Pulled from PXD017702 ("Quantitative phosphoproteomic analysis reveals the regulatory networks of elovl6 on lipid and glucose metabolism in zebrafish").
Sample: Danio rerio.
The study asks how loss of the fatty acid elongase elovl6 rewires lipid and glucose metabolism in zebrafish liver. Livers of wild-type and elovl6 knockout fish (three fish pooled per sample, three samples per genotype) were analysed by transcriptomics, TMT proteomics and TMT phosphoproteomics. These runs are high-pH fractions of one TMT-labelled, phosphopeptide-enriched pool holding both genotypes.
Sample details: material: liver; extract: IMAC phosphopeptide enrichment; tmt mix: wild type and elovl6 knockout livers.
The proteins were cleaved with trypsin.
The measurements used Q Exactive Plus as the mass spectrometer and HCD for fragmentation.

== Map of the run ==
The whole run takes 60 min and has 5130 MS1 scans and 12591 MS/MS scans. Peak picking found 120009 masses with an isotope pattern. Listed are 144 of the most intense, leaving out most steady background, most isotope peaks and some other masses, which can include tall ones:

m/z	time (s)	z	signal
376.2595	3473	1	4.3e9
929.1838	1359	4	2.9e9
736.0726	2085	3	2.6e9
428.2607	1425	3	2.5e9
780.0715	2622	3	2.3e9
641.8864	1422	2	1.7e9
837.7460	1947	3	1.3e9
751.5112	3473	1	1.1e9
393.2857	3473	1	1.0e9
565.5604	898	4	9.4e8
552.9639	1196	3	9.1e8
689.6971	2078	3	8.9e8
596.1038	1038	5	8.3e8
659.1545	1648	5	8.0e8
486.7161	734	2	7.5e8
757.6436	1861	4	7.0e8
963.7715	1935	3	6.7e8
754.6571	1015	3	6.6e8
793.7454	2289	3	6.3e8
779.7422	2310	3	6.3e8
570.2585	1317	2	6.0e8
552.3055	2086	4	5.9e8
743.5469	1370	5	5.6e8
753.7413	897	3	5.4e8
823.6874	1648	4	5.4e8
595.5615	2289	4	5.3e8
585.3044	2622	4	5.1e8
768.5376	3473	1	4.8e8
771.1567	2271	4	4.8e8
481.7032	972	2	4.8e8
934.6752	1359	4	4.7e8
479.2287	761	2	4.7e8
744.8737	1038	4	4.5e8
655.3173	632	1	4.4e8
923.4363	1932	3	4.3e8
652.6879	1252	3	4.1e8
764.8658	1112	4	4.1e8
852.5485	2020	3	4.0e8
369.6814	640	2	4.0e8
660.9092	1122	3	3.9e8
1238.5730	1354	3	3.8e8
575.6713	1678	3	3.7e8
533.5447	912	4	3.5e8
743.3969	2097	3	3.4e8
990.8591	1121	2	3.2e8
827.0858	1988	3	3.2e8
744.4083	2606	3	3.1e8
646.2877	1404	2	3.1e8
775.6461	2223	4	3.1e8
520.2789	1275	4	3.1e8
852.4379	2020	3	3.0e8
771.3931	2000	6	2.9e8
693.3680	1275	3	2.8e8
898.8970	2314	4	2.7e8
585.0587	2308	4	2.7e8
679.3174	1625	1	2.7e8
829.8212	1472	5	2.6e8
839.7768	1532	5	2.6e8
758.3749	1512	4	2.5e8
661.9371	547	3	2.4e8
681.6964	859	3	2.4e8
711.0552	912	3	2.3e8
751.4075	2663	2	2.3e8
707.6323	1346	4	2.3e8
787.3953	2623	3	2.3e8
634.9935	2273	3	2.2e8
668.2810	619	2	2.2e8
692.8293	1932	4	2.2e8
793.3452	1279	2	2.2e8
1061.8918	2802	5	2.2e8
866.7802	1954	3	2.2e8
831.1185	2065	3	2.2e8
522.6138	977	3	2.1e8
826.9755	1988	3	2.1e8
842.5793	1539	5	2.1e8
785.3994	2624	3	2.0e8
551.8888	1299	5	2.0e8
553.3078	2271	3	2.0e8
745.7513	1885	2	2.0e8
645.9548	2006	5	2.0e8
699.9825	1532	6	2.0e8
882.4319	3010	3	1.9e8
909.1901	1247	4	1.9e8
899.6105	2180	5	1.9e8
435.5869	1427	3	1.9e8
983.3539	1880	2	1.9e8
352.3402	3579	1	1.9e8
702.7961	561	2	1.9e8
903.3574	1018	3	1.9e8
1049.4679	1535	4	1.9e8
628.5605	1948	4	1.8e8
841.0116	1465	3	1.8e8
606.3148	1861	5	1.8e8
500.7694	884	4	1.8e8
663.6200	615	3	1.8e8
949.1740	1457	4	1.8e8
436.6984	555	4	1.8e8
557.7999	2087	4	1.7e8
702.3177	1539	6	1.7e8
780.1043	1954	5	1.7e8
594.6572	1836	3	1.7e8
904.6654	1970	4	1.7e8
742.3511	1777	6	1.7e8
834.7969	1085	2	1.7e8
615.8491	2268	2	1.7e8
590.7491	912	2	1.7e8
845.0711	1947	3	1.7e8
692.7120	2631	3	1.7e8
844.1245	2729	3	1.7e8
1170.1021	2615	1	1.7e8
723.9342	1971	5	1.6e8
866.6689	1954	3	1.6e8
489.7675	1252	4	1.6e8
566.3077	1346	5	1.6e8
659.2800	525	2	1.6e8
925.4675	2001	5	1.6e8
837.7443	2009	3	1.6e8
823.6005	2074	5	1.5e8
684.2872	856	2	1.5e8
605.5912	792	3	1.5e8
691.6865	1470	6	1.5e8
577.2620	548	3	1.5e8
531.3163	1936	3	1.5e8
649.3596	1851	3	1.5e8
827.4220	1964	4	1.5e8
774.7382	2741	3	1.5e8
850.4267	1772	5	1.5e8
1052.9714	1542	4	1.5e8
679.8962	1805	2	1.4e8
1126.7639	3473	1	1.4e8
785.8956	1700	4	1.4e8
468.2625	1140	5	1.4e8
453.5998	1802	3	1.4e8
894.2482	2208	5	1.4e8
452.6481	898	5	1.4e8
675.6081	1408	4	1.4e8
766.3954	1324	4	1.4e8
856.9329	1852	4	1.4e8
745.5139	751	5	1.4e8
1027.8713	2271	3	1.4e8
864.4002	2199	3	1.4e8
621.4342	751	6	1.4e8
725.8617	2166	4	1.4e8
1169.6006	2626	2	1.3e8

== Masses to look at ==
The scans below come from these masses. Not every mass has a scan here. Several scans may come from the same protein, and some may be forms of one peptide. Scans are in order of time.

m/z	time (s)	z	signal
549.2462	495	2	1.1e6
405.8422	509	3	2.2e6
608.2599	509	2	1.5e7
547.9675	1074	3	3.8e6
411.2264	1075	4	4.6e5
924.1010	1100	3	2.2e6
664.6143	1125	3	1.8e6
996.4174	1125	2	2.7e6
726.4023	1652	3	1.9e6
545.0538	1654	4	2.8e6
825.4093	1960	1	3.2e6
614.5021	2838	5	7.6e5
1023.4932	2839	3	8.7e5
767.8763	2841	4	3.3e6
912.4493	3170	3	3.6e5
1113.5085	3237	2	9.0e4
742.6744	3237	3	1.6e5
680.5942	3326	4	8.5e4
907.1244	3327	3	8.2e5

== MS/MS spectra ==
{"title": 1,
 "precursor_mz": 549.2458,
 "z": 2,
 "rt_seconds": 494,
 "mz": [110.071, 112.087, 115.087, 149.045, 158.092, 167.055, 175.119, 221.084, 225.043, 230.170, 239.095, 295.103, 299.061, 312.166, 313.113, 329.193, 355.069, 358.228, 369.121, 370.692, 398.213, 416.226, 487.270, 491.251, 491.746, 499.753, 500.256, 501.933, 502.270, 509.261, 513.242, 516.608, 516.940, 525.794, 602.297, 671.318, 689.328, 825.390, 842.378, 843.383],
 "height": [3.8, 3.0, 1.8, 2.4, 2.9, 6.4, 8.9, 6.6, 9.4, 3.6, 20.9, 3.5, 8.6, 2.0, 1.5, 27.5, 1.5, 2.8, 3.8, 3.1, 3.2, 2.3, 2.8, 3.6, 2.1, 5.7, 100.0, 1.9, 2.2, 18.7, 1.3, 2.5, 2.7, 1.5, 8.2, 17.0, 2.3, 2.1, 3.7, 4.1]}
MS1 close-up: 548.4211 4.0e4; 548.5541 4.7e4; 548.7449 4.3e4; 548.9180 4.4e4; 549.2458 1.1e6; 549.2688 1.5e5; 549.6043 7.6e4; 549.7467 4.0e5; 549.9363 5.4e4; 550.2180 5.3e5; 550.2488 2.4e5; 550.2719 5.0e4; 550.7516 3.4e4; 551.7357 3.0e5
Peak assignments:
175.119  y1
329.193  y3
358.228  b1
487.270  b2
602.297  b3
158.092  y1-17
312.166  y3-17
398.213  y4-98
513.242  y5-98
671.318  b4-98
825.390  b6-98
500.256  p-98(2+)
112.087  Imm-R-17
230.170  whole tag
Sequence: (tmt)-QEDS(ph)PGR
Chance of being right: 0.98
Lower-ranked matches: none in contention

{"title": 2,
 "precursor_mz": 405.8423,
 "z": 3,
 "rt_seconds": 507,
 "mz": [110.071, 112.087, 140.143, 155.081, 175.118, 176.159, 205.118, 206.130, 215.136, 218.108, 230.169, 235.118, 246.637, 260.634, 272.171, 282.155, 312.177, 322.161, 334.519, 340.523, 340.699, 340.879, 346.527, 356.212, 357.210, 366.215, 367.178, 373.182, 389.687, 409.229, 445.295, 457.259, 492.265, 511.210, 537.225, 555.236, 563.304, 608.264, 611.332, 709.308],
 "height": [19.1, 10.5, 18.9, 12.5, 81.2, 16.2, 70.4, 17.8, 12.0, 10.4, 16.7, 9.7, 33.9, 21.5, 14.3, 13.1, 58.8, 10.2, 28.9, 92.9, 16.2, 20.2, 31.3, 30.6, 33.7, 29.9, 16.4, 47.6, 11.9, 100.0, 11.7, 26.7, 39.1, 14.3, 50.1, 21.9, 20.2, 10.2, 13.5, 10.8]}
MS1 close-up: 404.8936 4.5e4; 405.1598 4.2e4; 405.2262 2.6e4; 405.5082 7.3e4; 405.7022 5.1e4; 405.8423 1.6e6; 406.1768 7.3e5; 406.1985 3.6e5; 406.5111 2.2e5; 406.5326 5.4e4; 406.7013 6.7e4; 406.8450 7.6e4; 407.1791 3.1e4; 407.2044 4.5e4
Peak assignments:
175.118  y1
312.177  y2
409.229  y3
205.118  y3(2+)
555.236  b3
492.265  y4-98
246.637  y4-98(2+)
563.304  y5-98
282.155  y5-98(2+)
356.212  b2-98
457.259  b3-98
537.225  b3-18
608.264  b4-18
709.308  b5-98
373.182  p-98(3+)
235.118  int PH
110.071  Imm-H
112.087  Imm-R-17
230.169  whole tag
Sequence: (tmt)-S(ph)GTAT(ph)PHR
Chance of being right: 0.99
Lower-ranked matches: none in contention

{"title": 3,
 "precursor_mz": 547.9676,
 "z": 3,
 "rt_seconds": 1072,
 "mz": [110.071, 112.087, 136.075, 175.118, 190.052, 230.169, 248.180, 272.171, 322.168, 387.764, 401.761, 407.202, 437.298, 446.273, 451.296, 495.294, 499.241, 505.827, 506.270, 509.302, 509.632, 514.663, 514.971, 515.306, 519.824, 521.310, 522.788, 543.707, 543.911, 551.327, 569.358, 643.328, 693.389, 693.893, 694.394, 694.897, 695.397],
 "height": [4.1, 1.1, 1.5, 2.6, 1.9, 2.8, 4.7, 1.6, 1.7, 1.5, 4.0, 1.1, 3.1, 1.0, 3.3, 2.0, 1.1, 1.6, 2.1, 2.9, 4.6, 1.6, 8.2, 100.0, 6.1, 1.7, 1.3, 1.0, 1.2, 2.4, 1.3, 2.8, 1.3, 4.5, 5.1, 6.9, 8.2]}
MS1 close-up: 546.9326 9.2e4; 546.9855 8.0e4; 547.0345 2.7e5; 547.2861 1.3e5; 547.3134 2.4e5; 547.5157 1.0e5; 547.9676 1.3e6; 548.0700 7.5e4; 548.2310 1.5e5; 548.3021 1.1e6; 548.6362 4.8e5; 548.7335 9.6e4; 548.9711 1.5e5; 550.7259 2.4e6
Peak assignments:
175.118  y1
401.761  b3(2+)
451.296  b4(2+)
519.824  b5(2+)
569.358  b6(2+)
407.202  y3-98
506.270  y4-98
643.328  y5-98
322.168  y5-98(2+)
515.306  p-98(3+)
110.071  Imm-H
112.087  Imm-R-17
136.075  Imm-Y
230.169  whole tag
Sequence: (tmt)-K(tmt)NTVHVYS(ph)R
Chance of being right: 0.99
Lower-ranked matches: none in contention

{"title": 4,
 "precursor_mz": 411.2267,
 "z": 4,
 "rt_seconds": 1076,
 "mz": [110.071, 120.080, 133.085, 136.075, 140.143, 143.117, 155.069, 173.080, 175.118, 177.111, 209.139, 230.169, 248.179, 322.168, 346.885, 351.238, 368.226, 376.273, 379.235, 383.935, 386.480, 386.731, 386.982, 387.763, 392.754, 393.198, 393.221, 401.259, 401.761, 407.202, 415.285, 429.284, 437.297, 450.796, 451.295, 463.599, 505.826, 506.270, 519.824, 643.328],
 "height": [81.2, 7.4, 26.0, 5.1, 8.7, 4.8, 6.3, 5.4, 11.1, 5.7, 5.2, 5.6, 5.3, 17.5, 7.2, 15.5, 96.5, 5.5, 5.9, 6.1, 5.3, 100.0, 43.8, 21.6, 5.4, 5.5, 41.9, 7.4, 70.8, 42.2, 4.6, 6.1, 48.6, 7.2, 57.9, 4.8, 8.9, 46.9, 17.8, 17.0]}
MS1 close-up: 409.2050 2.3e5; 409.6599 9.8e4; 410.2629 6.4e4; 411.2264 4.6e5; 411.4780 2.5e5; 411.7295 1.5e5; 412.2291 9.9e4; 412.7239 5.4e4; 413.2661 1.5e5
Same neutral mass as scan 3, in a different charge state and at about the same time. The peaks in common include that scan's b3(2+), b4(2+), b5(2+) and y1.
Peak assignments:
175.118  y1
351.238  b2(2+)
401.761  b3(2+)
451.295  b4(2+)
519.824  b5(2+)
346.885  b5(3+)
407.202  y3-98
506.270  y4-98
643.328  y5-98
322.168  y5-98(2+)
392.754  b3-18(2+)
386.731  p-98(4+)
110.071  Imm-H
136.075  Imm-Y
230.169  whole tag
386.982  p-98(4+) M+1
Sequence: (tmt)-K(tmt)NTVHVYS(ph)R
Chance of being right: 0.85
Lower-ranked matches: none in contention

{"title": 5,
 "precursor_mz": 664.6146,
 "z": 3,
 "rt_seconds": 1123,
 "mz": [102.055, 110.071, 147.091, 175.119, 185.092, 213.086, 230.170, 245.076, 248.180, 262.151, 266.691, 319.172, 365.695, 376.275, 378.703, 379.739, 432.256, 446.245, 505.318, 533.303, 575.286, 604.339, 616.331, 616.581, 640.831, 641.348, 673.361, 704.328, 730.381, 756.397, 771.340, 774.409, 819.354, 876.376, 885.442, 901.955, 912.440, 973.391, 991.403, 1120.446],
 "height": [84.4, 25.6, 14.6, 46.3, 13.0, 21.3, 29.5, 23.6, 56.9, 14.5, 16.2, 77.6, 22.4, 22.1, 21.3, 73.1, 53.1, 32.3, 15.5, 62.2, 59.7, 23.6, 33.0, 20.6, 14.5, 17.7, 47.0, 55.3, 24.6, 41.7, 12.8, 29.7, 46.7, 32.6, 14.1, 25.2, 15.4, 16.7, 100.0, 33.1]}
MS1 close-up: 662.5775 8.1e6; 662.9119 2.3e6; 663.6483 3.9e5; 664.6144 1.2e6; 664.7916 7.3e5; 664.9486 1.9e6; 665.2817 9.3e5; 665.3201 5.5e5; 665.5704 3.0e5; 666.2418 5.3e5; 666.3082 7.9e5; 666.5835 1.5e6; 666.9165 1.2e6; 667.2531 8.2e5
Peak assignments:
175.119  y1
262.151  y2
319.172  y3
432.256  y4
533.303  y5
604.339  y6
771.340  y7
446.245  b2
575.286  b3
704.328  b4
819.354  b5
876.376  b6
991.403  b7
1120.446  b8
673.361  y7-98
774.409  y8-98
973.391  b7-18
245.076  int ED
102.055  Imm-E
230.170  whole tag
Sequence: (tmt)-SEEEDGDETS(ph)ATLGSR
Chance of being right: 0.98
Lower-ranked matches: none in contention

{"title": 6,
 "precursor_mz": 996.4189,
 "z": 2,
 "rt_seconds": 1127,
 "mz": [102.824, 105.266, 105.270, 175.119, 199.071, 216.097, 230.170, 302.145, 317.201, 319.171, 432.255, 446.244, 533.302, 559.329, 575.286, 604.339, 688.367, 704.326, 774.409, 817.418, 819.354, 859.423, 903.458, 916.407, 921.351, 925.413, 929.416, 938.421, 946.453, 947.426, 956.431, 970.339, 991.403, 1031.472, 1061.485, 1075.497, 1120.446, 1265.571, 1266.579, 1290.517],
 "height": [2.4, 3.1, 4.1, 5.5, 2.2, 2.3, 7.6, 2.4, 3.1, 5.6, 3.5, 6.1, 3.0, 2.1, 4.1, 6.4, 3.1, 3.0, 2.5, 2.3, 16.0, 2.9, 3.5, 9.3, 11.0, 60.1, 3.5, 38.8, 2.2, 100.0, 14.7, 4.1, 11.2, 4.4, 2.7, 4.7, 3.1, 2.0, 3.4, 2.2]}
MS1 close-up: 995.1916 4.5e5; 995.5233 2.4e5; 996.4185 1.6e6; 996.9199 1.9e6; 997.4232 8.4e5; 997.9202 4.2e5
The same neutral mass as scan 5, in a different charge state and at about the same time. Recurring here: that scan's b5, b7, b8, y1, y3, y4, y5 and y6.
Peak assignments:
175.119  y1
319.171  y3
432.255  y4
533.302  y5
604.339  y6
317.201  b1
446.244  b2
575.286  b3
704.326  b4
819.354  b5
991.403  b7
1120.446  b8
302.145  y3-17
774.409  y8-98
903.458  y9-98
1075.497  y11-98
1290.517  b10-98
947.426  p-98(2+)
230.170  whole tag
Sequence: (tmt)-SEEEDGDETS(ph)ATLGSR
Chance of being right: 0.75
Lower-ranked matches: (tmt)-SEEEDGDET(ph)SATLGSR [0.25]

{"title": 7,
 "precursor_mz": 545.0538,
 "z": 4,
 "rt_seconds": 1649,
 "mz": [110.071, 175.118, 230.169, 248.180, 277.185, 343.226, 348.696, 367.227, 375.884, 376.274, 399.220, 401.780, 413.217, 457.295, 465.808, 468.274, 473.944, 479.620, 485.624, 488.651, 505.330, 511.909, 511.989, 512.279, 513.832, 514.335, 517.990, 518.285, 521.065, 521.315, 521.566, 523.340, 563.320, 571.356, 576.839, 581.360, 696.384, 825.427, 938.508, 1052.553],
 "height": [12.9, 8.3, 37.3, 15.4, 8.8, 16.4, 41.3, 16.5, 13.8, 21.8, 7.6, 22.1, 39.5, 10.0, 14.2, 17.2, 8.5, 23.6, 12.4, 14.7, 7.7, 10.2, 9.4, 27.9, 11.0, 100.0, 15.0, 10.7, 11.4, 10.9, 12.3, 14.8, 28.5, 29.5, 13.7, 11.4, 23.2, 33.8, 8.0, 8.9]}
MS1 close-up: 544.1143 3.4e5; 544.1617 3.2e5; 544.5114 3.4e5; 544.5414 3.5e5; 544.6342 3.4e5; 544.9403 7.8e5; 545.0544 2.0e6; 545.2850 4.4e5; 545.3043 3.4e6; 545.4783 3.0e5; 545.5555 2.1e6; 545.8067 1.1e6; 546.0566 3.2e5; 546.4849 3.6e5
Peak assignments:
376.274  y1
563.320  y5(2+)
375.884  y5(3+)
367.227  b1
468.274  b2
581.360  b3
696.384  b4
348.696  b4(2+)
825.427  b5
413.217  b5(2+)
938.508  b6
1052.553  b7
401.780  y3-98(2+)
465.808  y4-98(2+)
514.335  y5-98(2+)
571.356  y6-98(2+)
110.071  Imm-H
230.169  whole tag
Sequence: (tmt)-HTLDELNPQK(tmt)S(ph)K(tmt)
Chance of being right: 0.99
Lower-ranked matches: none in contention

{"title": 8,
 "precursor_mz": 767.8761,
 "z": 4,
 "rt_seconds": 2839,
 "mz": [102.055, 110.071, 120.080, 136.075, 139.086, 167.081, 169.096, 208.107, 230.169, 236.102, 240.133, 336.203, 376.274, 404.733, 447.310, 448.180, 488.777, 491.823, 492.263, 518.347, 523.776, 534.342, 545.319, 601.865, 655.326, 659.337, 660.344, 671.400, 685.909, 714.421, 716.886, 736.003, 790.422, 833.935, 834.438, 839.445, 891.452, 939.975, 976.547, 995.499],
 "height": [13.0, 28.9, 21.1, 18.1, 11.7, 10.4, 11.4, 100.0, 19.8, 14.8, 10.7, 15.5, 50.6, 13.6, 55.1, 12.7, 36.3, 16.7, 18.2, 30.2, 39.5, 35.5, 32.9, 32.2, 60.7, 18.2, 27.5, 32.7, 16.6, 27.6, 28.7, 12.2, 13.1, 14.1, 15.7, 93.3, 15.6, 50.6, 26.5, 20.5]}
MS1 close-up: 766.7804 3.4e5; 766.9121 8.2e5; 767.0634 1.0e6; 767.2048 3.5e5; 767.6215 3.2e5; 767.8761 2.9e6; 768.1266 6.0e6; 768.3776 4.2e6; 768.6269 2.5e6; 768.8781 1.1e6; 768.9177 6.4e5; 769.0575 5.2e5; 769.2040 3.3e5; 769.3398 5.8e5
Peak assignments:
376.274  y1
447.310  y2
534.342  y3
671.400  y4
336.203  y4(2+)
404.733  y5(2+)
976.547  y7
488.777  y7(2+)
545.319  y8(2+)
660.344  y10(2+)
716.886  y11(2+)
790.422  y12(2+)
833.935  y13(2+)
891.452  y14(2+)
939.975  y15(2+)
659.337  y16(3+)
492.263  b2
655.326  b3
839.445  b5
995.499  b7-98
169.096  int PA
110.071  Imm-H
120.080  Imm-F
136.075  Imm-Y
230.169  whole tag
834.438  y13(2+) M+1
Sequence: (tmt)-DFYLASS(ph)PPDSFLDDLPAHHSAK(tmt)
Chance of being right: 0.85
Lower-ranked matches: (tmt)-DFYLAS(ph)SPPDSFLDDLPAHHSAK(tmt) [0.15]

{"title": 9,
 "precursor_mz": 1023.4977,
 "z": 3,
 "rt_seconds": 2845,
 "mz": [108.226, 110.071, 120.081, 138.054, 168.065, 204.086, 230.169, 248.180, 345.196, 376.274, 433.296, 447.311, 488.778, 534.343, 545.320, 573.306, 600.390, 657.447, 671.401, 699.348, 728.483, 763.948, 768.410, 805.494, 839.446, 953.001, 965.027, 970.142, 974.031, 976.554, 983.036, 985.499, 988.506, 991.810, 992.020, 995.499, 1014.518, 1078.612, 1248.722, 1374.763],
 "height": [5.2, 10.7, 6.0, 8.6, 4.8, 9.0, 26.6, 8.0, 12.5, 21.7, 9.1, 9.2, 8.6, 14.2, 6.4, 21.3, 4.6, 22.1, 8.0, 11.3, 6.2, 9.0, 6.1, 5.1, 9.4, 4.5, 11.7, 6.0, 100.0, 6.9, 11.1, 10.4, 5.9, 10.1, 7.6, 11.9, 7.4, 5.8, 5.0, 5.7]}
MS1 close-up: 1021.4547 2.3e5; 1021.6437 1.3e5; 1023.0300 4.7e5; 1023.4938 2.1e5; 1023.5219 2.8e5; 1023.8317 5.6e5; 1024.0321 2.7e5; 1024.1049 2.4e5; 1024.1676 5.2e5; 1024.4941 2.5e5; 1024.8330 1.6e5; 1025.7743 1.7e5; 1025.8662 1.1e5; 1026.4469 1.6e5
The same neutral mass as scan 8, in a different charge state and at about the same time. Recurring here: that scan's b5, y1, y2, y3, y4, y7, y7(2+) and y8(2+).
Peak assignments:
376.274  y1
447.311  y2
534.343  y3
671.401  y4
976.554  y7
488.778  y7(2+)
545.320  y8(2+)
988.506  y16(2+)
345.196  b1
768.410  b4
839.446  b5
995.499  b7-98
110.071  Imm-H
120.081  Imm-F
230.169  whole tag
Sequence: (tmt)-DFYLASS(ph)PPDSFLDDLPAHHSAK(tmt)
Chance of being right: 0.70
Lower-ranked matches: (tmt)-DFYLAS(ph)SPPDSFLDDLPAHHSAK(tmt) [0.15]

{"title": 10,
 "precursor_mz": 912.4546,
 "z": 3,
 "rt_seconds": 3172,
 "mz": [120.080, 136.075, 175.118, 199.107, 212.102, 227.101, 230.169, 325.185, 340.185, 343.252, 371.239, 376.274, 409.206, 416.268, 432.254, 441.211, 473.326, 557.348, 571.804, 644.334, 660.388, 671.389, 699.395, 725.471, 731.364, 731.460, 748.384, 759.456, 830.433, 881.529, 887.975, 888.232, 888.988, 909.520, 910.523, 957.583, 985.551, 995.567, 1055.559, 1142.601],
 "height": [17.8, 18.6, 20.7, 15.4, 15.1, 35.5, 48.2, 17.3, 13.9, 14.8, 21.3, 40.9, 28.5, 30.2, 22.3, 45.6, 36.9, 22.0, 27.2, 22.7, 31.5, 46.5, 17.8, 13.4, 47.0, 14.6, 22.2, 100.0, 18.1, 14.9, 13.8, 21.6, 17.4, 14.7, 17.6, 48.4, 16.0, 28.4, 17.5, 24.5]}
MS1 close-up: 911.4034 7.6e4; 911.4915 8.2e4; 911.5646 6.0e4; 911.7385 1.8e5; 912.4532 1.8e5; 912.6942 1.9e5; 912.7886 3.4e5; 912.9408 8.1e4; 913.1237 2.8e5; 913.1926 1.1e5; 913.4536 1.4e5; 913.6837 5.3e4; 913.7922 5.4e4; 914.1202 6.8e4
Peak assignments:
175.118  y1
371.239  y3
1055.559  y9
343.252  b1
557.348  b3
671.389  b4
881.529  b6
995.567  b7
1142.601  b8
957.583  y9-98
748.384  y13-98(2+)
325.185  int NPL
136.075  Imm-Y
230.169  whole tag
Sequence: (tmt)-LVDNPLNM(ox)PPYT(ph)PPPILS(ph)PVR
Chance of being right: 0.80
Lower-ranked matches: (tmt)-LVDNPLNM(ox)PPY(ph)TPPPILS(ph)PVR [0.10]

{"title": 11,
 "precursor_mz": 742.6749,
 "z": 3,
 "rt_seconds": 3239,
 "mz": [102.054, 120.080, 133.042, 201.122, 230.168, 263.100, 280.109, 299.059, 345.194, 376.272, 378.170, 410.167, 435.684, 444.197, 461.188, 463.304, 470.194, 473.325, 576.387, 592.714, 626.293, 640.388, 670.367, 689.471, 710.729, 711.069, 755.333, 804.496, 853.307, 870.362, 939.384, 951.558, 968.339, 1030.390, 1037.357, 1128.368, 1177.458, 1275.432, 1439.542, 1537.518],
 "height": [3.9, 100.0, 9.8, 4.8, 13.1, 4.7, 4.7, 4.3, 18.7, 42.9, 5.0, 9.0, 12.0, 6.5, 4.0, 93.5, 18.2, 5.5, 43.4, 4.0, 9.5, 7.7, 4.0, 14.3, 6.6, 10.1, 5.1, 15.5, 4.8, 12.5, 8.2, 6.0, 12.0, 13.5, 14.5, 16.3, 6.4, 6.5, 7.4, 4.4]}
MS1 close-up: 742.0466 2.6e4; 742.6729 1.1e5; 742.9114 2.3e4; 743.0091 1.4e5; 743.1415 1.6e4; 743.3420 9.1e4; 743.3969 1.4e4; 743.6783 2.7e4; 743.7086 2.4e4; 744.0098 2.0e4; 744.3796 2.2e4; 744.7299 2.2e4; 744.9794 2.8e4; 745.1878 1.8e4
Peak assignments:
376.272  y1
463.304  y2
576.387  y3
689.471  y4
804.496  y5
951.558  y6
345.194  b1
853.307  b5
968.339  b6
1128.368  b7
1275.432  b8
1537.518  b10
626.293  b4-98
755.333  b5-98
870.362  b6-98
1030.390  b7-98
1177.458  b8-98
1439.542  b10-98
201.122  int LS
263.100  int FD
410.167  int FFD
102.054  Imm-E
120.080  Imm-F
133.042  Imm-C(cam)
230.168  whole tag
Sequence: (tmt)-DPS(ph)DEDC(cam)FFDLLSK(tmt)
Chance of being right: 0.99
Lower-ranked matches: none in contention

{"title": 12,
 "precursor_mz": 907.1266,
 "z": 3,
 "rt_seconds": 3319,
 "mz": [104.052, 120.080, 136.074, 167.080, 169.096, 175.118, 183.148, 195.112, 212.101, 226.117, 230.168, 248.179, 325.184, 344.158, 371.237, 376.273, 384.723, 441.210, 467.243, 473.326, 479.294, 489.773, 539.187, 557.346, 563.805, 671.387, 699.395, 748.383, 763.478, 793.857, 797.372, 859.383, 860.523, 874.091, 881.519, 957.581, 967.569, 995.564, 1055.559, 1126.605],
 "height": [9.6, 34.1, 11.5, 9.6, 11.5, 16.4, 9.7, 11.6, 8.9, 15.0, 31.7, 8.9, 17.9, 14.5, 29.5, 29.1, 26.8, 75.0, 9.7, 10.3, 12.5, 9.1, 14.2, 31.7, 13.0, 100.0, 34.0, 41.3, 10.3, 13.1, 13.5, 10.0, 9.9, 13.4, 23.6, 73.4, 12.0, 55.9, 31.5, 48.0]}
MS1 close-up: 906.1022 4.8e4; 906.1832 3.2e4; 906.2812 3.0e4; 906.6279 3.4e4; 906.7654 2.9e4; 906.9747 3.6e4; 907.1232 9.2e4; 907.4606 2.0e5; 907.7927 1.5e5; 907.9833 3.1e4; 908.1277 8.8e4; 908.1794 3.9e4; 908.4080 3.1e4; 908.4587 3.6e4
Peak assignments:
175.118  y1
371.237  y3
1055.559  y9
797.372  y13(2+)
557.346  b3
671.387  b4
881.519  b6
995.564  b7
1126.605  b8
763.478  y7-98
860.523  y8-98
957.581  y9-98
479.294  y9-98(2+)
748.383  y13-98(2+)
967.569  a7
195.112  int PP
212.101  int NP
325.184  int NPL
539.187  int PPYT(ph)
104.052  Imm-M
136.074  Imm-Y
230.168  whole tag
Sequence: (tmt)-LVDNPLNMPPYT(ph)PPPILS(ph)PVR
Chance of being right: 0.90
Lower-ranked matches: (tmt)-LVDNPLNMPPY(ph)TPPPILS(ph)PVR [0.05]

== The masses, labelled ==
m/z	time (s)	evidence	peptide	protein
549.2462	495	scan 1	(tmt)-QEDS(ph)PGR	mideasb
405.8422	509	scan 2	(tmt)-S(ph)GTAT(ph)PHR	prkaa1
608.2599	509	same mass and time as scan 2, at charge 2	(tmt)-S(ph)GTAT(ph)PHR	prkaa1
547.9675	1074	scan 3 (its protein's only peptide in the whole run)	(tmt)-K(tmt)NTVHVYS(ph)R	cat (rests on one peptide)
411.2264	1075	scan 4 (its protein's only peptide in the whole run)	(tmt)-K(tmt)NTVHVYS(ph)R	cat (rests on one peptide)
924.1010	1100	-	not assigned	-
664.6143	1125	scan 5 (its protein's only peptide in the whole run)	(tmt)-SEEEDGDETS(ph)ATLGSR	ttyh3b (rests on one peptide)
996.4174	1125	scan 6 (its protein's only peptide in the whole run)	(tmt)-SEEEDGDETS(ph)ATLGSR (site uncertain)	ttyh3b (rests on one peptide)
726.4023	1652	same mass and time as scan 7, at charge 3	(tmt)-HTLDELNPQK(tmt)S(ph)K(tmt)	prkaa1
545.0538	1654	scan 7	(tmt)-HTLDELNPQK(tmt)S(ph)K(tmt)	prkaa1
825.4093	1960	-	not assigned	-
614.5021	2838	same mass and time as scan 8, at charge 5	(tmt)-DFYLASS(ph)PPDSFLDDLPAHHSAK(tmt) (site uncertain)	prkaa1
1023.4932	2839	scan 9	(tmt)-DFYLASS(ph)PPDSFLDDLPAHHSAK(tmt) (site uncertain)	prkaa1
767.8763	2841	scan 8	(tmt)-DFYLASS(ph)PPDSFLDDLPAHHSAK(tmt) (site uncertain)	prkaa1
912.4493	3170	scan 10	(tmt)-LVDNPLNM(ox)PPYT(ph)PPPILS(ph)PVR (site uncertain)	mideasb
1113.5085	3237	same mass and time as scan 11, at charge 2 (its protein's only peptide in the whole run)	(tmt)-DPS(ph)DEDC(cam)FFDLLSK(tmt)	gpsm1b (rests on one peptide)
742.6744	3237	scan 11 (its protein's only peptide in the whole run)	(tmt)-DPS(ph)DEDC(cam)FFDLLSK(tmt)	gpsm1b (rests on one peptide)
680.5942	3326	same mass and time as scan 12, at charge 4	(tmt)-LVDNPLNMPPYT(ph)PPPILS(ph)PVR (site uncertain)	mideasb
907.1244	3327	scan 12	(tmt)-LVDNPLNMPPYT(ph)PPPILS(ph)PVR (site uncertain)	mideasb

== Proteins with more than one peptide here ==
- Scans 1, 10 and 12: 2 peptides of Mitotic deacetylase-associated SANT domain protein (mideasb, A0AC58HPL0). These scans cover residues 643-663 and 939-945 of its 1095 residues.
- Scans 2, 7, 8 and 9: 3 peptides of 5'-AMP-activated protein kinase catalytic subunit alpha-1 (prkaa1, A5WUM0). These scans cover residues 340-362, 381-392 and 480-487 of its 573 residues.